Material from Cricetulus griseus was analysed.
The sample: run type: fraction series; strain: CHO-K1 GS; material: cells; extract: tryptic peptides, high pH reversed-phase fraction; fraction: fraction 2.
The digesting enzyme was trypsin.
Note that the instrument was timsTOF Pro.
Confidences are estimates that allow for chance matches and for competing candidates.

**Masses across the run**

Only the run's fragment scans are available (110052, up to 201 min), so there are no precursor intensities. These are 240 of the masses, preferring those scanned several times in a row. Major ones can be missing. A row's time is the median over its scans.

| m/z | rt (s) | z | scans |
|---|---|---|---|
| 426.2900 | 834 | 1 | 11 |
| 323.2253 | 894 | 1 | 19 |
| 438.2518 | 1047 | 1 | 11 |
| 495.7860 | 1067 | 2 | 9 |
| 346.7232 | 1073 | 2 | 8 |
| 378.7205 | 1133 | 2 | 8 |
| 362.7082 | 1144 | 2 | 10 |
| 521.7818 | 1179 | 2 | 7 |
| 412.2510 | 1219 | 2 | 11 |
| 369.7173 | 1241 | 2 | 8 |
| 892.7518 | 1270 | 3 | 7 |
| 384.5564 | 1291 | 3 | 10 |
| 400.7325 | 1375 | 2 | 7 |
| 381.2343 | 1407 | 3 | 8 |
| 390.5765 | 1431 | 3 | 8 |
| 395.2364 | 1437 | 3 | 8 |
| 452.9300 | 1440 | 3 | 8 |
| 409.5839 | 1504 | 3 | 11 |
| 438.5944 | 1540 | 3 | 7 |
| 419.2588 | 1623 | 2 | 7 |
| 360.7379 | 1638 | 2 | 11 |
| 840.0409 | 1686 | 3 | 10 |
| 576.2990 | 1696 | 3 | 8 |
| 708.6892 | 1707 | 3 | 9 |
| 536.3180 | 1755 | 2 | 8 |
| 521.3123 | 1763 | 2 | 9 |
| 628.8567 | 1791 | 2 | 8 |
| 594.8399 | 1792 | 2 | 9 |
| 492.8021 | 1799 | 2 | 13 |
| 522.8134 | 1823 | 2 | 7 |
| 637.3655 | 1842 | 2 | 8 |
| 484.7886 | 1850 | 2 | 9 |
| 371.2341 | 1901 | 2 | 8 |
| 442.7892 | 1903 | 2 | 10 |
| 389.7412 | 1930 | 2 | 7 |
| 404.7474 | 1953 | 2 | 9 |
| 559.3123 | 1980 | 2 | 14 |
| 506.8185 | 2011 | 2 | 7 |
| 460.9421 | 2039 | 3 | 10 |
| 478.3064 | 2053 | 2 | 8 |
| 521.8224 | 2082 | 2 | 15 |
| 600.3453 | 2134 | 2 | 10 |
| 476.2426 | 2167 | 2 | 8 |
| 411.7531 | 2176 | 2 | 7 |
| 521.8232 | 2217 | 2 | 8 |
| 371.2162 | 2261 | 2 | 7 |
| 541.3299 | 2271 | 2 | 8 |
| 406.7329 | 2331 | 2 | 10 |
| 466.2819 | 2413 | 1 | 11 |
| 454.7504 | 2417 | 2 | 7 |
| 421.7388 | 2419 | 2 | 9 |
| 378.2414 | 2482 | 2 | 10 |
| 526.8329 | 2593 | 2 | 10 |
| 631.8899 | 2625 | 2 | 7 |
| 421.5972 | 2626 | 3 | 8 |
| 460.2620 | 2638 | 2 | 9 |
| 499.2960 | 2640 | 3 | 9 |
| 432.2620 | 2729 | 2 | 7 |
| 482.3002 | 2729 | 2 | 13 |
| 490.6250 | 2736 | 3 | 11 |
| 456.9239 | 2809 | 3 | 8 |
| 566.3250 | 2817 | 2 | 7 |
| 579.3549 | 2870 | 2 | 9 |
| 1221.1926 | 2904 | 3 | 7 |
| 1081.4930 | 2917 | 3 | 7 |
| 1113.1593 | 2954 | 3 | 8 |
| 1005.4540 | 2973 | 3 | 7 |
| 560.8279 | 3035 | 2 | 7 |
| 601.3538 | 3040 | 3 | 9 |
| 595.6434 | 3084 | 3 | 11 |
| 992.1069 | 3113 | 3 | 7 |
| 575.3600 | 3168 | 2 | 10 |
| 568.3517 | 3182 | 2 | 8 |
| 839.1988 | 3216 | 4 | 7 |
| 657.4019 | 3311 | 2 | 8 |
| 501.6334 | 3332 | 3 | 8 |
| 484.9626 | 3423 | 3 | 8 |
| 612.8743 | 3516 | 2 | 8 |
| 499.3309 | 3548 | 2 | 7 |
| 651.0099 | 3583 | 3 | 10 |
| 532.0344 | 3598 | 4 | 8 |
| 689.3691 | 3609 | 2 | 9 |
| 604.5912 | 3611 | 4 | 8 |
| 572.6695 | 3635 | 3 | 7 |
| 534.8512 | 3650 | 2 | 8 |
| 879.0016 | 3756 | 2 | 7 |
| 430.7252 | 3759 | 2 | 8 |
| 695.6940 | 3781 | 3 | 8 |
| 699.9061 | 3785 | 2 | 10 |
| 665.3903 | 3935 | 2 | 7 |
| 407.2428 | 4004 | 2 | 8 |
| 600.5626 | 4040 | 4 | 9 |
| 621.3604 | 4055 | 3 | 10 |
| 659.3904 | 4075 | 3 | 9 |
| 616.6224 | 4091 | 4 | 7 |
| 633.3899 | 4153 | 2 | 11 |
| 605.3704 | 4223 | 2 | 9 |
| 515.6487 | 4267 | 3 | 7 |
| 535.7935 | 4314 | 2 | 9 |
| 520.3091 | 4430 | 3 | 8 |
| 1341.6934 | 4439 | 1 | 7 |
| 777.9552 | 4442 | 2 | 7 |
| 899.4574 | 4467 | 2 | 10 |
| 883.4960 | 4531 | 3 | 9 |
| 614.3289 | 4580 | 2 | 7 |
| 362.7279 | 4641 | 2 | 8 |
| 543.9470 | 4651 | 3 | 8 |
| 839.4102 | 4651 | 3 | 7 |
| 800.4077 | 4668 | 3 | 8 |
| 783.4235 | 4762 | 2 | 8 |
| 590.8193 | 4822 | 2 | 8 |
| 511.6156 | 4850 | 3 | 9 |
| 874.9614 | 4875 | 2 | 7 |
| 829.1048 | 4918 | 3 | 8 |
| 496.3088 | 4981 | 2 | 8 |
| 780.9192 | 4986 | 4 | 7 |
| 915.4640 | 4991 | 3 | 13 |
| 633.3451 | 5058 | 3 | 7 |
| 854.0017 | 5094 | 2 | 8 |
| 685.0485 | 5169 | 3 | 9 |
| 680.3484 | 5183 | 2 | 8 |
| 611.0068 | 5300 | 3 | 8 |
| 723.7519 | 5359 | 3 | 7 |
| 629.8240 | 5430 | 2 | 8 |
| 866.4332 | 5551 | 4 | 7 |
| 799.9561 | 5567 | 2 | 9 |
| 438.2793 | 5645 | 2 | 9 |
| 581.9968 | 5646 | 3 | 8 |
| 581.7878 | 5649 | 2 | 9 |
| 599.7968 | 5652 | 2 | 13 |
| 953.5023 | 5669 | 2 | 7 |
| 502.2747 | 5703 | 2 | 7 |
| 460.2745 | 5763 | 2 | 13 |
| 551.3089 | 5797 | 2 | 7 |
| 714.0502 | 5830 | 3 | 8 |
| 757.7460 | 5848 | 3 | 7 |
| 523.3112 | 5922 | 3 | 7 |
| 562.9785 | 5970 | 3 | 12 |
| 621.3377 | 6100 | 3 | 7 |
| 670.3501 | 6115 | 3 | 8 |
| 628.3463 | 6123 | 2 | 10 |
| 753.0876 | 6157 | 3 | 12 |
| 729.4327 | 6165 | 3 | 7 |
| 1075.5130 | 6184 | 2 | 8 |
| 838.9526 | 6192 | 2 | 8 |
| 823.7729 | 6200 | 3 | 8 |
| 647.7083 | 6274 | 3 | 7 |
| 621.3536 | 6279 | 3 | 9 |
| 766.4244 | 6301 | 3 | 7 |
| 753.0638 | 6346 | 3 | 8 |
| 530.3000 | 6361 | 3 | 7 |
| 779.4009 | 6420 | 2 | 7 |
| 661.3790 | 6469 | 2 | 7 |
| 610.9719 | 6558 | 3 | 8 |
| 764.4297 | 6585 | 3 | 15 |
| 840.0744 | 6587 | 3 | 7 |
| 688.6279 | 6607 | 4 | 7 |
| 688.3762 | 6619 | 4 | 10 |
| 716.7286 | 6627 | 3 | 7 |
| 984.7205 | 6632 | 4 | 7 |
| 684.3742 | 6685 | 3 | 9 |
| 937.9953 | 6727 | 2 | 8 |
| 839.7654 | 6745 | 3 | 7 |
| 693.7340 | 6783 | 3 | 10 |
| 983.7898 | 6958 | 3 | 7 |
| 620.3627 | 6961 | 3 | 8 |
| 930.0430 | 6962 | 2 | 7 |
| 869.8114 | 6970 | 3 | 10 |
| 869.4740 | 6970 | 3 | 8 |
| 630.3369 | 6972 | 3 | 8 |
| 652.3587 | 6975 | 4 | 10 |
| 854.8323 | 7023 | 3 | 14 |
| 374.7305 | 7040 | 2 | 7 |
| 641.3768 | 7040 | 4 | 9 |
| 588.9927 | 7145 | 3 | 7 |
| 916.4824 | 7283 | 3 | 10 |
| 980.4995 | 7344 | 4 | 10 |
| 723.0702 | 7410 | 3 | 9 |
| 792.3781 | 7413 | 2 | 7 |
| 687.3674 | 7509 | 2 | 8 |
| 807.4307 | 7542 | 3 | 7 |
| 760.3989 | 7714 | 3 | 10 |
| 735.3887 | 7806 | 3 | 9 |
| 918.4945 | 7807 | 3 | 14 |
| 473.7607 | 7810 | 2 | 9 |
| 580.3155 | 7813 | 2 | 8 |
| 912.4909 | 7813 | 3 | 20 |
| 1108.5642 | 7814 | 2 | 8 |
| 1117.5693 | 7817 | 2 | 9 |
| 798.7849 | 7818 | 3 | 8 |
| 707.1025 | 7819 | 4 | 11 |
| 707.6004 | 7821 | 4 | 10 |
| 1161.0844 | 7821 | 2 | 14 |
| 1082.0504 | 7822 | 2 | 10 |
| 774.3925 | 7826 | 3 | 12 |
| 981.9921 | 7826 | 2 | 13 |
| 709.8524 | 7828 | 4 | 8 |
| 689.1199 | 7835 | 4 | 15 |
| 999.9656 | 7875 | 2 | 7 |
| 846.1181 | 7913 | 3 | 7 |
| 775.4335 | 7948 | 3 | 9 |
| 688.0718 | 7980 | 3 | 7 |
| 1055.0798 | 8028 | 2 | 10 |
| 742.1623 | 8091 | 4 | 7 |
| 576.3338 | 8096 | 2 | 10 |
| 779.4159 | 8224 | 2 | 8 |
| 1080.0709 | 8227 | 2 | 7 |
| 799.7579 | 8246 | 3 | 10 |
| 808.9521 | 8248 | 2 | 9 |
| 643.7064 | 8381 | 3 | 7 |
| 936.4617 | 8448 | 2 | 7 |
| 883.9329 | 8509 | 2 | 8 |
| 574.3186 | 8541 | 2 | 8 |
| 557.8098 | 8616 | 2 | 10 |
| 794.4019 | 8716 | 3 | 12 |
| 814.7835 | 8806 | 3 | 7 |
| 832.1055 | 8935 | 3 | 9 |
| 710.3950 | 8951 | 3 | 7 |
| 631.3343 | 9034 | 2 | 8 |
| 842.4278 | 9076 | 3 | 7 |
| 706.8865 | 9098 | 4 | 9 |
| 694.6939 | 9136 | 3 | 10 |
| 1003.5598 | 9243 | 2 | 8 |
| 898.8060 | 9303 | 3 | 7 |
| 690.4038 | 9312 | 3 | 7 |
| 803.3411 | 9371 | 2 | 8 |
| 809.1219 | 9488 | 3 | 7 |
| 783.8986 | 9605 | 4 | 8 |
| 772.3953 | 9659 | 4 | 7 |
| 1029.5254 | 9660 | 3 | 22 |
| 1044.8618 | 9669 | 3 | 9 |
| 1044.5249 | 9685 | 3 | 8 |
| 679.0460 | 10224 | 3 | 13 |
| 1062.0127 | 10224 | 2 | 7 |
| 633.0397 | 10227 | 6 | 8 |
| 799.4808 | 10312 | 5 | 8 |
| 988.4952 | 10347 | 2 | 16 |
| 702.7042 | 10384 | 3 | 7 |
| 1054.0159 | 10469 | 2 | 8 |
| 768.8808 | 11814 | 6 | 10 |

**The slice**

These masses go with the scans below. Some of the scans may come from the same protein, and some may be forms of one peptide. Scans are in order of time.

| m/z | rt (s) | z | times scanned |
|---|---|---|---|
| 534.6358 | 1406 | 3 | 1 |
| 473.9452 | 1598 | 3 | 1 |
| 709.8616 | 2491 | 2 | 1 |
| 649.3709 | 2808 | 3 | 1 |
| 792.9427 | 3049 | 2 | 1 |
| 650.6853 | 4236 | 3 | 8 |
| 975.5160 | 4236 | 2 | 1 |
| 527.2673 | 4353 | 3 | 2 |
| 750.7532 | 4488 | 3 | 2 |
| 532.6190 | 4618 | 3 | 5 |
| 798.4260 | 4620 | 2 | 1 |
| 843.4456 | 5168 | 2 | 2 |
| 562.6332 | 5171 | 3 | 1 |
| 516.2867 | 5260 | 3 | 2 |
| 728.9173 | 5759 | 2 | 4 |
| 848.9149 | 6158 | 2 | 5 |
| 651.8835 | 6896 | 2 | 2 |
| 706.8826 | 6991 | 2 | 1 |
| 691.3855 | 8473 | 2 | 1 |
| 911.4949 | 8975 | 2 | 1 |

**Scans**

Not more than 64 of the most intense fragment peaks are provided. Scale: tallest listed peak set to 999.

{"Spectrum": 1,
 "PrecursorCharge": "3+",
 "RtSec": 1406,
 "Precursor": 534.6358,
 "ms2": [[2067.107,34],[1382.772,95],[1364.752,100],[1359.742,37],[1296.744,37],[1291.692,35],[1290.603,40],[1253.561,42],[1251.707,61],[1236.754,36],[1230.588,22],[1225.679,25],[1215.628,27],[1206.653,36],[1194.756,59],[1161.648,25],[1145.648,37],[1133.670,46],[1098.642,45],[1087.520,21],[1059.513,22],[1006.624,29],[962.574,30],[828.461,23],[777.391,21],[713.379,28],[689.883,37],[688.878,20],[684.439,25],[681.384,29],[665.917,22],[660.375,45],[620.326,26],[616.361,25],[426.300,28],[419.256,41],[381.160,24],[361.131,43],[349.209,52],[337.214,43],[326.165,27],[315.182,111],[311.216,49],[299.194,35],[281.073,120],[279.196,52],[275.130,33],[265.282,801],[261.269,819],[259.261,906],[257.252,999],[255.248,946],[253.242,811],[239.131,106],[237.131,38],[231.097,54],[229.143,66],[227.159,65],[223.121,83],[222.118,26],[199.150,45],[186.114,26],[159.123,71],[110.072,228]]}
Explained peaks: none made
Putative IDs: no reliable match

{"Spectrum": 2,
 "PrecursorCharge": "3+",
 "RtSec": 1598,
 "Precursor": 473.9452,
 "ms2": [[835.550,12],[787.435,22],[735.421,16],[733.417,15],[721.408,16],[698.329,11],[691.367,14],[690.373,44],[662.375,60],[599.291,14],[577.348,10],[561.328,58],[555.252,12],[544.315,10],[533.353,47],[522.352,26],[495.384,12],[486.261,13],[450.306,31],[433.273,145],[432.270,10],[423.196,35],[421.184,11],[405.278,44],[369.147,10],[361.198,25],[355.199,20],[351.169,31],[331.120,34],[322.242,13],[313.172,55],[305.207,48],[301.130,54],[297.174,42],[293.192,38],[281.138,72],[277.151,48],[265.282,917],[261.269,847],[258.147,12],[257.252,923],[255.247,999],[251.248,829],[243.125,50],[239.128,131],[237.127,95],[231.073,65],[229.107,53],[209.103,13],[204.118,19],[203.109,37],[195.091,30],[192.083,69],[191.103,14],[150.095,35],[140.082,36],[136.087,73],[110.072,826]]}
Explained peaks:
y2 +AK(tmtpro): 522.35
b1 +(tmtpro)-Q: 433.27
b2 +Q: 561.33
b3 +E: 690.37
b2-NH3: 544.32
a1: 405.28
a3: 662.38
Imm-H: 110.07
Putative IDs: {"(tmtpro)-QQEAHAK(tmtpro)": 0.85}

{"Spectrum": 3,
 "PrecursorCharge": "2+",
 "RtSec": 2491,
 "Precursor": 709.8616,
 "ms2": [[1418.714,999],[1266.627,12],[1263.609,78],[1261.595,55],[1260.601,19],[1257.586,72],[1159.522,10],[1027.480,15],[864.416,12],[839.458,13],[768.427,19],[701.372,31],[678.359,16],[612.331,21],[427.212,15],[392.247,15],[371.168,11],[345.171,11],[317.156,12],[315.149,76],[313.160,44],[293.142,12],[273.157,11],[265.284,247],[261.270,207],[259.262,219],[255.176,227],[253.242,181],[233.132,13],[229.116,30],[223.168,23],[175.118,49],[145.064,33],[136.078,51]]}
Explained peaks:
y1 +R: 175.12
y10: 864.42
y11 +Y: 1027.48
b1 +(tmtpro)-S: 392.25
b3 +YG: 612.33
b5 +VG: 768.43
b6 +A: 839.46
parent: 1418.71
Imm-Y: 136.08
Putative IDs: {"(tmtpro)-SYGVGASGSSSR": 0.90}

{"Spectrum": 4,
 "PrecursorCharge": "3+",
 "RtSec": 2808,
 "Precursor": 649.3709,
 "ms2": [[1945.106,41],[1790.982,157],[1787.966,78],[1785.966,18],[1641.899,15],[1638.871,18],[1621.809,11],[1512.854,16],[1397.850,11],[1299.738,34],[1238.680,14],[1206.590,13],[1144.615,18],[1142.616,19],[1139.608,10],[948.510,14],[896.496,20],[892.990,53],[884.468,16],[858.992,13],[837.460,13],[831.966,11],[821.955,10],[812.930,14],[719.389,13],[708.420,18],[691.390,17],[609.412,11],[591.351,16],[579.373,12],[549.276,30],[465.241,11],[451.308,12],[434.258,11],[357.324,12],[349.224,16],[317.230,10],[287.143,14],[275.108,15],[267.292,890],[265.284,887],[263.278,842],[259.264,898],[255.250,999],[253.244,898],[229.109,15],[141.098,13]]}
Explained peaks:
y2 +K(tmtpro)Q: 579.37
y3 +E: 708.42
y4 +E: 837.46
y6 +QK(tmtpro): 1397.85
y7 +D: 1512.85
b1 +(tmtpro)-E: 434.26
b2 +D: 549.28
b5 +QK(tmtpro)E: 1238.68
y3-NH3: 691.39
Putative IDs: {"(tmtpro)-EDQK(tmtpro)EEK(tmtpro)Q": 0.90}

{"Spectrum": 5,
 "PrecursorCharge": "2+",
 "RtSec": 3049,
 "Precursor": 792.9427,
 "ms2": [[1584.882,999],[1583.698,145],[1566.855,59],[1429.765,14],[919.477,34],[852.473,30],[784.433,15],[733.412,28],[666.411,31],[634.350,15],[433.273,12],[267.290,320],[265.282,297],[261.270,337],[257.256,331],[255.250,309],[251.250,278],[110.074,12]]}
Explained peaks:
y3 +TNK(tmtpro): 666.41
y5 +AD: 852.47
b1 +(tmtpro)-Q: 433.27
b3 +NS: 634.35
b4 +V: 733.41
b6 +AD: 919.48
parent-NH3++: 784.43
parent: 1584.88
Putative IDs: {"(tmtpro)-QNSVADTNK(tmtpro)": 0.90}

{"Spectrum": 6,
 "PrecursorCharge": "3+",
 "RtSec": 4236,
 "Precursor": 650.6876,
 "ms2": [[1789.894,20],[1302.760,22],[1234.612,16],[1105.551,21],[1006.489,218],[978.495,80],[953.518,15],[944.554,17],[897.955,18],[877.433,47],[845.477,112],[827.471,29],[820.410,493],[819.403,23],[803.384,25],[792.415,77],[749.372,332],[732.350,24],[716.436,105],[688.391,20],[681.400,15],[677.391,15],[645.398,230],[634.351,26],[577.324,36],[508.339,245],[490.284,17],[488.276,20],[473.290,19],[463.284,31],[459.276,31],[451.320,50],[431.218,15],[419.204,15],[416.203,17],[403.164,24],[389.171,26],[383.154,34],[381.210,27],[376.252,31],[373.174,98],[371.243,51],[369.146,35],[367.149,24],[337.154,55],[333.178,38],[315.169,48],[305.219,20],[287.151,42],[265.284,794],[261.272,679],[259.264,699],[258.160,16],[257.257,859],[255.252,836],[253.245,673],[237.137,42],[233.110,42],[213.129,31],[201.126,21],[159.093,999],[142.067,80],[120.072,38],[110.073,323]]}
Explained peaks:
y1 +K(tmtpro): 451.32
y2 +G: 508.34
y3 +H: 645.40
y4 +A: 716.44
y5 +E: 845.48
y6 +V: 944.55
b1 +(tmtpro)-A: 376.25
b2 +S: 463.28
b3 +N: 577.32
b4 +G: 634.35
b5 +D: 749.37
b6 +A: 820.41
b7 +W: 1006.49
b8 +V: 1105.55
b9 +E: 1234.61
y5-H2O: 827.47
b5-NH3: 732.35
b6-NH3: 803.38
a6: 792.42
a7: 978.50
Imm-H: 110.07
Imm-W: 159.09
Putative IDs: {"(tmtpro)-ASNGDAWVEAHGK(tmtpro)": 0.90}

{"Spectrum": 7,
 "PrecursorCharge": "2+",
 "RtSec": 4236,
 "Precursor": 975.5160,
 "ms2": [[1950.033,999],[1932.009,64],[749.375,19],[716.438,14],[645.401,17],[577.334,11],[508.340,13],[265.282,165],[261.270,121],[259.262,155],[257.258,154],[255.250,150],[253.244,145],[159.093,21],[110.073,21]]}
Same neutral mass as scan 6, at another charge and at about the same time. The peaks in common include that scan's b5, y2, y3 and y4.
Explained peaks:
y2 +GK(tmtpro): 508.34
y3 +H: 645.40
y4 +A: 716.44
b5: 749.38
parent: 1950.03
Imm-H: 110.07
Imm-W: 159.09
Putative IDs: {"(tmtpro)-ASNGDAWVEAHGK(tmtpro)": 0.90}

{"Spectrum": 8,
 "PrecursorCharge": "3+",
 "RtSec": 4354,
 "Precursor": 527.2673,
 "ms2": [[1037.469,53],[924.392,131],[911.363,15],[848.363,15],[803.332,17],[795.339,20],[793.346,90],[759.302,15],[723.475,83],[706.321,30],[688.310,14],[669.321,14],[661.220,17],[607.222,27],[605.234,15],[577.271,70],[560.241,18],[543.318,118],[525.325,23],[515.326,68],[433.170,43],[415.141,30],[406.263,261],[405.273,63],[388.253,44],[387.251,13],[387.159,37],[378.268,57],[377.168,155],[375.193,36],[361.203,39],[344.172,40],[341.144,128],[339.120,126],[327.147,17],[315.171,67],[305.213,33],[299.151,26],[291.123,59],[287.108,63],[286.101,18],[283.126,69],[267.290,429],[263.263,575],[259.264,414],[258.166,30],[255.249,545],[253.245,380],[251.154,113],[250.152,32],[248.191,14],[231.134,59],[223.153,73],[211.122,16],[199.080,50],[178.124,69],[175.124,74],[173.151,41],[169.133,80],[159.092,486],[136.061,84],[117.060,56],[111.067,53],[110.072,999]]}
Explained peaks:
y2 +WR: 361.20
y4 +SE: 577.27
y5 +E: 706.32
y6 +S: 793.35
y7 +M: 924.39
y8 +L: 1037.47
b1 +(tmtpro)-T: 406.26
b2 +H: 543.32
y2-NH3: 344.17
y4-NH3: 560.24
y5-H2O: 688.31
a1: 378.27
a2: 515.33
Imm-H: 110.07
Imm-W: 159.09
intact tag: 305.21
Putative IDs: {"(tmtpro)-THLMSESEWR": 0.99}

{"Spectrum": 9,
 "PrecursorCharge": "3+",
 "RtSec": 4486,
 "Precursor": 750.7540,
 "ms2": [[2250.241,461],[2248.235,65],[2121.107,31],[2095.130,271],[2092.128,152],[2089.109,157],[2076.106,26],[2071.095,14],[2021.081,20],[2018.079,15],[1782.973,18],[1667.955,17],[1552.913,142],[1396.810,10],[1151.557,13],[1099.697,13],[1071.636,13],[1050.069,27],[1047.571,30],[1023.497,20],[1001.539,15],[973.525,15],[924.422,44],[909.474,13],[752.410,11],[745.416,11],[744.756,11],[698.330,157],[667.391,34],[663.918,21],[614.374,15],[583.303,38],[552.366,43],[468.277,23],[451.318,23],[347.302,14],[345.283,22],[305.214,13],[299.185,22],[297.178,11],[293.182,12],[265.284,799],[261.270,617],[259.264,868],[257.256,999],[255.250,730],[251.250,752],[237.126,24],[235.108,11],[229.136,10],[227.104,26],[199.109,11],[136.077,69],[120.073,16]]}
Explained peaks:
y1 +K(tmtpro): 451.32
y2 +T: 552.37
y3 +D: 667.39
y4 +K(tmtpro): 1099.70
y5++ +Q: 614.37
y6++ +V: 663.92
y8 +PE: 1552.91
y9 +D: 1667.96
y10 +D: 1782.97
b1 +(tmtpro)-Y: 468.28
b2 +D: 583.30
b3 +D: 698.33
b5 +PE: 924.42
b6 +V: 1023.50
b7 +Q: 1151.56
parent-H2O+++: 744.76
parent: 2250.24
Imm-Y: 136.08
intact tag: 305.21
Putative IDs: {"(tmtpro)-YDDPEVQK(tmtpro)DTK(tmtpro)": 0.90}

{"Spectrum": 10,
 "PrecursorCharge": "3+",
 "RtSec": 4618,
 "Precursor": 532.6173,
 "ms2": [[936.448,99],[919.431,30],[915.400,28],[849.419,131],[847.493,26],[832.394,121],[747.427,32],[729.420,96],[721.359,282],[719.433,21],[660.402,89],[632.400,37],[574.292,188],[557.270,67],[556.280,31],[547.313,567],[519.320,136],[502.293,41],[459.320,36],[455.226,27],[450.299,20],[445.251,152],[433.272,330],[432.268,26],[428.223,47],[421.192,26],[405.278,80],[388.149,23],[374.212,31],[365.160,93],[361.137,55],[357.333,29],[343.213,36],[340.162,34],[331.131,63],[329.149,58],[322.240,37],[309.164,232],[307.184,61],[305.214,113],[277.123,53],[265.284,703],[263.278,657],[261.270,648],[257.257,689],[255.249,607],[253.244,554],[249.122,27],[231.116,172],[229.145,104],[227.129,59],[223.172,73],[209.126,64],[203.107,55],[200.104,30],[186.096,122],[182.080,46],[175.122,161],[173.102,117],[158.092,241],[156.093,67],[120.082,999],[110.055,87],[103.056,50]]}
Explained peaks:
y3 +QAR: 374.21
y4 +A: 445.25
y5 +E: 574.29
y6 +F: 721.36
y7 +Q: 849.42
y8 +S: 936.45
b1 +(tmtpro)-Q: 433.27
b2 +N: 547.31
b3 +L: 660.40
b4 +S: 747.43
y1-NH3: 158.09
y4-NH3: 428.22
y5-H2O: 556.28
y5-NH3: 557.27
y7-NH3: 832.39
y8-NH3: 919.43
b4-H2O: 729.42
a1: 405.28
a2: 519.32
a3: 632.40
a4: 719.43
Imm-F: 120.08
intact tag: 305.21
Putative IDs: {"(tmtpro)-QNLSQFEAQAR": 0.99}

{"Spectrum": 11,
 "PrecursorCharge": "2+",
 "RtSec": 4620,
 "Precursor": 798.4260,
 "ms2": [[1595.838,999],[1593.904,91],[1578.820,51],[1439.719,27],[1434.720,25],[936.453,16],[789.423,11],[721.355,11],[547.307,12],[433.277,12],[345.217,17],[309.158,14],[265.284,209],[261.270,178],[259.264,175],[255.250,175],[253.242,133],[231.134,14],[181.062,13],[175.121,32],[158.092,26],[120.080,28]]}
Same neutral mass as scan 10, at another charge and at about the same time. Shared peaks include that scan's b1, b2, y6 and y8.
Explained peaks:
y1 +R: 175.12
y6: 721.36
y8 +SQ: 936.45
b1 +(tmtpro)-Q: 433.28
b2 +N: 547.31
y1-NH3: 158.09
parent-H2O++: 789.42
parent: 1595.84
Imm-F: 120.08
Putative IDs: {"(tmtpro)-QNLSQFEAQAR": 0.90}

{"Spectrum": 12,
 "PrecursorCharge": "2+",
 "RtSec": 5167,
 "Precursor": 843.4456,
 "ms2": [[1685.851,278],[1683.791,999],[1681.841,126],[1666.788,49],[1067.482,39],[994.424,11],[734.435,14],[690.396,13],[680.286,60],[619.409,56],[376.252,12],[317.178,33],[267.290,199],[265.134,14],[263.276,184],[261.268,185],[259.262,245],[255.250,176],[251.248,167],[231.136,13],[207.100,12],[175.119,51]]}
Explained peaks:
y3 +PAK(tmtpro): 619.41
y4 +D: 734.44
b6: 1067.48
Putative IDs: {"(tmtpro)-IC(cam)MNEDPAK(tmtpro)": 0.90}

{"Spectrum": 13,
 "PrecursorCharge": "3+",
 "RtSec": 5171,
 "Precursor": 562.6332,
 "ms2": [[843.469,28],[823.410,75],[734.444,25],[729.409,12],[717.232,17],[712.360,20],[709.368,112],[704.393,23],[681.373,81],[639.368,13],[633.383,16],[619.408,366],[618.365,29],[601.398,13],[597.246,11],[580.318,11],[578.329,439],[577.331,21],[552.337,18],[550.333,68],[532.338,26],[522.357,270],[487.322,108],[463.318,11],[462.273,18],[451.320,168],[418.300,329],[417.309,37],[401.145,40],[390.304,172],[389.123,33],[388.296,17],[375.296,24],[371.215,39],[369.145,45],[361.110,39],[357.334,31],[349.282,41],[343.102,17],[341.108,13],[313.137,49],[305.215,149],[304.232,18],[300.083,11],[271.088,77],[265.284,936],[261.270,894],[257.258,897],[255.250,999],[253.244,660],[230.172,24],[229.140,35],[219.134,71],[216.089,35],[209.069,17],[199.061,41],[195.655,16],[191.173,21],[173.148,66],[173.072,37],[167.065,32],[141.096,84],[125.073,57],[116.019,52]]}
Explained peaks:
y1 +K(tmtpro): 451.32
y2 +A: 522.36
y3 +P: 619.41
y4 +D: 734.44
b1 +(tmtpro)-I: 418.30
b2 +C(cam): 578.33
b3 +M: 709.37
b4 +N: 823.41
y3-H2O: 601.40
a1: 390.30
a2: 550.33
a3: 681.37
intact tag: 305.22
Putative IDs: {"(tmtpro)-IC(cam)MNEDPAK(tmtpro)": 0.99}

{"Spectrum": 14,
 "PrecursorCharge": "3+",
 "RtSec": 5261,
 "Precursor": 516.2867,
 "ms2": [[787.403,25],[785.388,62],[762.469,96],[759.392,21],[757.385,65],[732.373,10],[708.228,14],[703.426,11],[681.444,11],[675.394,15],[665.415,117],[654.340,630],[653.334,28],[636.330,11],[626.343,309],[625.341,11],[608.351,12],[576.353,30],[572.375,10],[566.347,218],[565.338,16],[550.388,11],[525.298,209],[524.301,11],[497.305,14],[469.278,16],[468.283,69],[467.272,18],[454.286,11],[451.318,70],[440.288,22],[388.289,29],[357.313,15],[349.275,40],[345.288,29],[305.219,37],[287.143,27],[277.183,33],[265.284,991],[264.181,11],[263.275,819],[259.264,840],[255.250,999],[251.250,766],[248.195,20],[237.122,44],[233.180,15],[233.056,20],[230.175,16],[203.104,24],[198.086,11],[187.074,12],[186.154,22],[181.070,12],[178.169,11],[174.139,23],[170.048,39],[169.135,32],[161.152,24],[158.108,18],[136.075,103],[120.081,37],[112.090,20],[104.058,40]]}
Explained peaks:
y1 +K(tmtpro): 451.32
y2 +D: 566.35
y3 +V: 665.42
y4 +P: 762.47
b1 +(tmtpro)-Y: 468.28
b2 +G: 525.30
b3 +E: 654.34
b4 +M: 785.39
b3-H2O: 636.33
a1: 440.29
a2: 497.31
a3: 626.34
a4: 757.39
Imm-Y: 136.08
Putative IDs: {"(tmtpro)-YGEMPVDK(tmtpro)": 0.99}

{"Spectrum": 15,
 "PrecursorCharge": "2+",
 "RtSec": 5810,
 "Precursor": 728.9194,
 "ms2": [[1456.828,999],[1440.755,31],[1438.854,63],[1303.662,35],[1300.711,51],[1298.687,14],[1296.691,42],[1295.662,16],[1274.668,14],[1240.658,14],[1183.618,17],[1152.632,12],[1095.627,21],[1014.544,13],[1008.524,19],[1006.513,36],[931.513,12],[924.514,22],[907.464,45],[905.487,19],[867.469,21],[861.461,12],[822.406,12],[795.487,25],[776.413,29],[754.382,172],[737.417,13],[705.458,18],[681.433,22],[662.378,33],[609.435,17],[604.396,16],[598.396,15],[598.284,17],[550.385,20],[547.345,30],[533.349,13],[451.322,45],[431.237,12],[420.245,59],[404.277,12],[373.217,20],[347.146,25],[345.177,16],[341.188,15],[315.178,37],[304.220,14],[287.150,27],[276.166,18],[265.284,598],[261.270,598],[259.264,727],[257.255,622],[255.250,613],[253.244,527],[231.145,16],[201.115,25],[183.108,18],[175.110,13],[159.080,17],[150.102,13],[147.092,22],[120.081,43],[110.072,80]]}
Explained peaks:
y1 +K(tmtpro): 451.32
y2 +V: 550.39
y3 +M: 681.43
y4 +N: 795.49
y5 +E: 924.51
b1 +(tmtpro)-D: 420.25
b3 +IE: 662.38
b4 +N: 776.41
b5 +M: 907.46
b6 +V: 1006.51
Putative IDs: {"(tmtpro)-DIENMVK(tmtpro)": 0.75}

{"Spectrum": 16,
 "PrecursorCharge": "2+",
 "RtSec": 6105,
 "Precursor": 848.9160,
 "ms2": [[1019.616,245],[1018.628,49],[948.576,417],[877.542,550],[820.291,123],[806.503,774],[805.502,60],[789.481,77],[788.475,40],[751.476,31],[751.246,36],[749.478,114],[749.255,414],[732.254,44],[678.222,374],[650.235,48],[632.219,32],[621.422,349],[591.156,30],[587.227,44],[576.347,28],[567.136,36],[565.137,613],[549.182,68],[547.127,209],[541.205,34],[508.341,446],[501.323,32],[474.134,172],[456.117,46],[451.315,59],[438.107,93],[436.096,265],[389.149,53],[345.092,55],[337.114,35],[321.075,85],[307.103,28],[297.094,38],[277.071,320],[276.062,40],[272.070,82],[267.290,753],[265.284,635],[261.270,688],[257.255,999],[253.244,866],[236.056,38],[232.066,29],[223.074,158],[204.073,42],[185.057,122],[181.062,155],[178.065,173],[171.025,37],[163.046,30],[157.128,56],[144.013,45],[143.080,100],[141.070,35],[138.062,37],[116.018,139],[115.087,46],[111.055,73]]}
Explained peaks:
y1 +K(tmtpro): 451.32
y2 +G: 508.34
y3 +L: 621.42
y4 +Q: 749.48
y5 +G: 806.50
y6 +A: 877.54
y7 +A: 948.58
y8 +A: 1019.62
b4: 565.14
b5 +L: 678.22
b6 +A: 749.26
b7 +A: 820.29
y5-NH3: 789.48
b2-H2O: 272.07
b4-H2O: 547.13
internal AA-CO: 115.09
internal AA: 143.08
internal C(cam)D: 276.06
internal C(cam)DL: 389.15
internal C(cam)C(cam)D: 436.10
Putative IDs: {"(ac)-SC(cam)C(cam)DLAAAGQLGK(tmtpro)": 0.99}

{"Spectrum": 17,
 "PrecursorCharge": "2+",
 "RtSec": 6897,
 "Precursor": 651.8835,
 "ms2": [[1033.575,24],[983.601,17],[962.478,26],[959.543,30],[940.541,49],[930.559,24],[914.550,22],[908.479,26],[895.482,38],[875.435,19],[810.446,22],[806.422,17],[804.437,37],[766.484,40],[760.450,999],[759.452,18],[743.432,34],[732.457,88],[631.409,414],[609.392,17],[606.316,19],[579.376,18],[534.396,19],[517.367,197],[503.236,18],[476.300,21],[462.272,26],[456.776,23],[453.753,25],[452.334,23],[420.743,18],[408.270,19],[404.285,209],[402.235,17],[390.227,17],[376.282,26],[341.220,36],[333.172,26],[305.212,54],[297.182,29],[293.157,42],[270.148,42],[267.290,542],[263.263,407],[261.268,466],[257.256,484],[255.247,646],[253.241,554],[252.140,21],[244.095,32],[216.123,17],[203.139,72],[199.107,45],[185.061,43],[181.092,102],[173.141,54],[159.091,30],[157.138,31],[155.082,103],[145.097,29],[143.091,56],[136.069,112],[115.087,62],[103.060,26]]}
Explained peaks:
y2 +AL: 203.14
b1 +(tmtpro)-V: 404.29
b2 +I: 517.37
b3 +N: 631.41
b4 +E: 760.45
b4-NH3: 743.43
b6-H2O: 940.54
a4: 732.46
intact tag: 305.21
Putative IDs: {"(tmtpro)-VINEPTAAAL": 0.95}

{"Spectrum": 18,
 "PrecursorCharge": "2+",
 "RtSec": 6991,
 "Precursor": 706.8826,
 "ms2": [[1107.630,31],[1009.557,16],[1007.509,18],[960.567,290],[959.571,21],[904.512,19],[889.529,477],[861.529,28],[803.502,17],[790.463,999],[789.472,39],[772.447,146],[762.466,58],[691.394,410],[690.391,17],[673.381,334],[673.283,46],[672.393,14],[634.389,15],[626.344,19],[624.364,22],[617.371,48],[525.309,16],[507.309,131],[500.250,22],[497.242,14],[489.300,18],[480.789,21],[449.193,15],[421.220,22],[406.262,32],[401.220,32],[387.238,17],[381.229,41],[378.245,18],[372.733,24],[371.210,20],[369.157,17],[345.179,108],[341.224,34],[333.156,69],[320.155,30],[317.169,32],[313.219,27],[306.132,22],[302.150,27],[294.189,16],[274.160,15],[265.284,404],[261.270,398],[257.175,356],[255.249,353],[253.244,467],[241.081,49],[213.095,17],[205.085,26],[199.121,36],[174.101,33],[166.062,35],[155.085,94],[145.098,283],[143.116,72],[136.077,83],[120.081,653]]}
Explained peaks:
y2 +AD: 205.09
y3 +T: 306.13
y10: 1007.51
b1 +(tmtpro)-T: 406.26
b2 +T: 507.31
b4 +PS: 691.39
b5 +V: 790.46
b6 +V: 889.53
b7 +A: 960.57
b8 +F: 1107.63
b2-H2O: 489.30
b4-H2O: 673.38
b5-H2O: 772.45
a5: 762.47
Imm-F: 120.08
Putative IDs: {"(tmtpro)-TTPSVVAFTAD": 0.99}

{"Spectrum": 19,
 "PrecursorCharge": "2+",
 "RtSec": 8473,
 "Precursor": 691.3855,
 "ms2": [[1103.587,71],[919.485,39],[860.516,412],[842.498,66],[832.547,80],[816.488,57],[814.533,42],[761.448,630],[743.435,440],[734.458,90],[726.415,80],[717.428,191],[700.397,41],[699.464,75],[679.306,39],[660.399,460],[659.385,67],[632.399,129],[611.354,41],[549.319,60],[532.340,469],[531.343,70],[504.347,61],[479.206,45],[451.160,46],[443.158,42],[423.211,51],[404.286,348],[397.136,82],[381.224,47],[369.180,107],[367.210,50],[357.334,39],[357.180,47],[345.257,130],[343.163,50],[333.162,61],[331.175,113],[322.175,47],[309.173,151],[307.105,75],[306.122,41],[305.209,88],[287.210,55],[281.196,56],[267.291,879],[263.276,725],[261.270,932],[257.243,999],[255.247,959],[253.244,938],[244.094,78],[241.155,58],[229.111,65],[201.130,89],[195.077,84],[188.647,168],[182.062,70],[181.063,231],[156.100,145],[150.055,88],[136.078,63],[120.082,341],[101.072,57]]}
Explained peaks:
b1 +(tmtpro)-V: 404.29
b2 +Q: 532.34
b3 +Q: 660.40
b4 +T: 761.45
b5 +V: 860.52
b4-H2O: 743.44
b5-H2O: 842.50
a2: 504.35
a3: 632.40
internal VQD: 343.16
Imm-Q: 101.07
Imm-F: 120.08
Putative IDs: {"(tmtpro)-VQQTVQDLF": 0.98}

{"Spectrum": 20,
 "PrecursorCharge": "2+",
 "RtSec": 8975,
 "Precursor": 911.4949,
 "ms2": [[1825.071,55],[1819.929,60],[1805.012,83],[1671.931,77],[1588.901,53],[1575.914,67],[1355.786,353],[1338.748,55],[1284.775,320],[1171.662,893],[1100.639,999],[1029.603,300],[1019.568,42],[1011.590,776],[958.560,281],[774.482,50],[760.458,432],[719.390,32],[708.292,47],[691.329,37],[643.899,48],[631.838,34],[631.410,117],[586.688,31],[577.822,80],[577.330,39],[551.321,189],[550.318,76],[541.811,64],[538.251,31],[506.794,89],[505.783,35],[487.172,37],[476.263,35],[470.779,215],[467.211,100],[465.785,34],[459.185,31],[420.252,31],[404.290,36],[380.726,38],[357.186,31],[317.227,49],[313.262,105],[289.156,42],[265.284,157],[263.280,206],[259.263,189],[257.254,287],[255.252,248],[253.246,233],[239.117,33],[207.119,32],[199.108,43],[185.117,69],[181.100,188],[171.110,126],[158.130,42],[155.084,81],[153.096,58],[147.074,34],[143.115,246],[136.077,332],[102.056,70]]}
Against scan 17, the neutral mass is about 519.22 Da heavier. Recurring here: that scan's b1, b3 and b4.
Explained peaks:
y4: 467.21
y5 +A: 538.25
b1 +(tmtpro)-V: 404.29
b3 +IN: 631.41
b4 +E: 760.46
b6 +PT: 958.56
b7 +A: 1029.60
b8 +A: 1100.64
b9 +A: 1171.66
b11 +LA: 1355.79
b7-H2O: 1011.59
b11-NH3: 1338.75
b14-NH3: 1671.93
internal PT: 199.11
Imm-E: 102.06
Imm-Y: 136.08
Putative IDs: {"(tmtpro)-VINEPTAAALAYGLD": 0.99}

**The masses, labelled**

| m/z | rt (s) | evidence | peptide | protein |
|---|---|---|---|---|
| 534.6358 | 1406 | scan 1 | no label | - |
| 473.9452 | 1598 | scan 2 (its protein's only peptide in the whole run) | (tmtpro)-QQEAHAK(tmtpro) | Gins2 (rests on one peptide) |
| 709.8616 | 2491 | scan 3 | (tmtpro)-SYGVGASGSSSR | Cpsf7 |
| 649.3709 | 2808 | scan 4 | (tmtpro)-EDQK(tmtpro)EEK(tmtpro)Q | HSPA9 |
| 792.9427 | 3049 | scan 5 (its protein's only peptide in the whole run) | (tmtpro)-QNSVADTNK(tmtpro) | Mtmr1 (rests on one peptide) |
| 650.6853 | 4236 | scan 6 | (tmtpro)-ASNGDAWVEAHGK(tmtpro) | HSPA9 |
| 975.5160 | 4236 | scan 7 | (tmtpro)-ASNGDAWVEAHGK(tmtpro) | HSPA9 |
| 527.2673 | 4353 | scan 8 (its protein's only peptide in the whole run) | (tmtpro)-THLMSESEWR | Cyclin-dependent kinases regulatory subunit (A0A9J7H9Q6) (rests on one peptide) |
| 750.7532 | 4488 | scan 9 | (tmtpro)-YDDPEVQK(tmtpro)DTK(tmtpro) | HSPA9 |
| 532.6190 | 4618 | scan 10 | (tmtpro)-QNLSQFEAQAR | Cpsf7 |
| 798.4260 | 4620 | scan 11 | (tmtpro)-QNLSQFEAQAR | Cpsf7 |
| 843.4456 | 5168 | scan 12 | (tmtpro)-IC(cam)MNEDPAK(tmtpro) | ilk |
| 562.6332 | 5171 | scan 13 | (tmtpro)-IC(cam)MNEDPAK(tmtpro) | ilk |
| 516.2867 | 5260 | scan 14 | (tmtpro)-YGEMPVDK(tmtpro) | ilk |
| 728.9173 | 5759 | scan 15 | (tmtpro)-DIENMVK(tmtpro) (uncertain) | HSPA9, if the peptide is right |
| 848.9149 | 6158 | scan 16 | (ac)-SC(cam)C(cam)DLAAAGQLGK(tmtpro) | Ncdn |
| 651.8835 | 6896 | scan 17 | (tmtpro)-VINEPTAAAL | HSPA9 |
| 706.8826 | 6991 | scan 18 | (tmtpro)-TTPSVVAFTAD | HSPA9 |
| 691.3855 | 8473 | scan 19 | (tmtpro)-VQQTVQDLF | HSPA9 |
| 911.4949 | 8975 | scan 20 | (tmtpro)-VINEPTAAALAYGLD | HSPA9 |

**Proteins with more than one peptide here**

- Scans 3, 10 and 11: 2 peptides of Cleavage and polyadenylation specificity factor subunit 7 (Cpsf7, A0A8C2QM20). These scans cover residues 163-173 and 407-418 of its 471 residues.
- Scans 4, 6, 7, 9, 17, 18, 19 and 20: 7 peptides of Stress-70 protein, mitochondrial (HSPA9, O35501). These scans cover residues 86-96, 128-138, 147-159, 219-233, 395-403 and 672-679 of its 679 residues. Scan 15 may belong here too.
- Scans 12, 13 and 14: 2 peptides of Scaffold protein ILK (ilk, C0SSX9). These scans cover residues 132-139 and 427-435 of its 452 residues.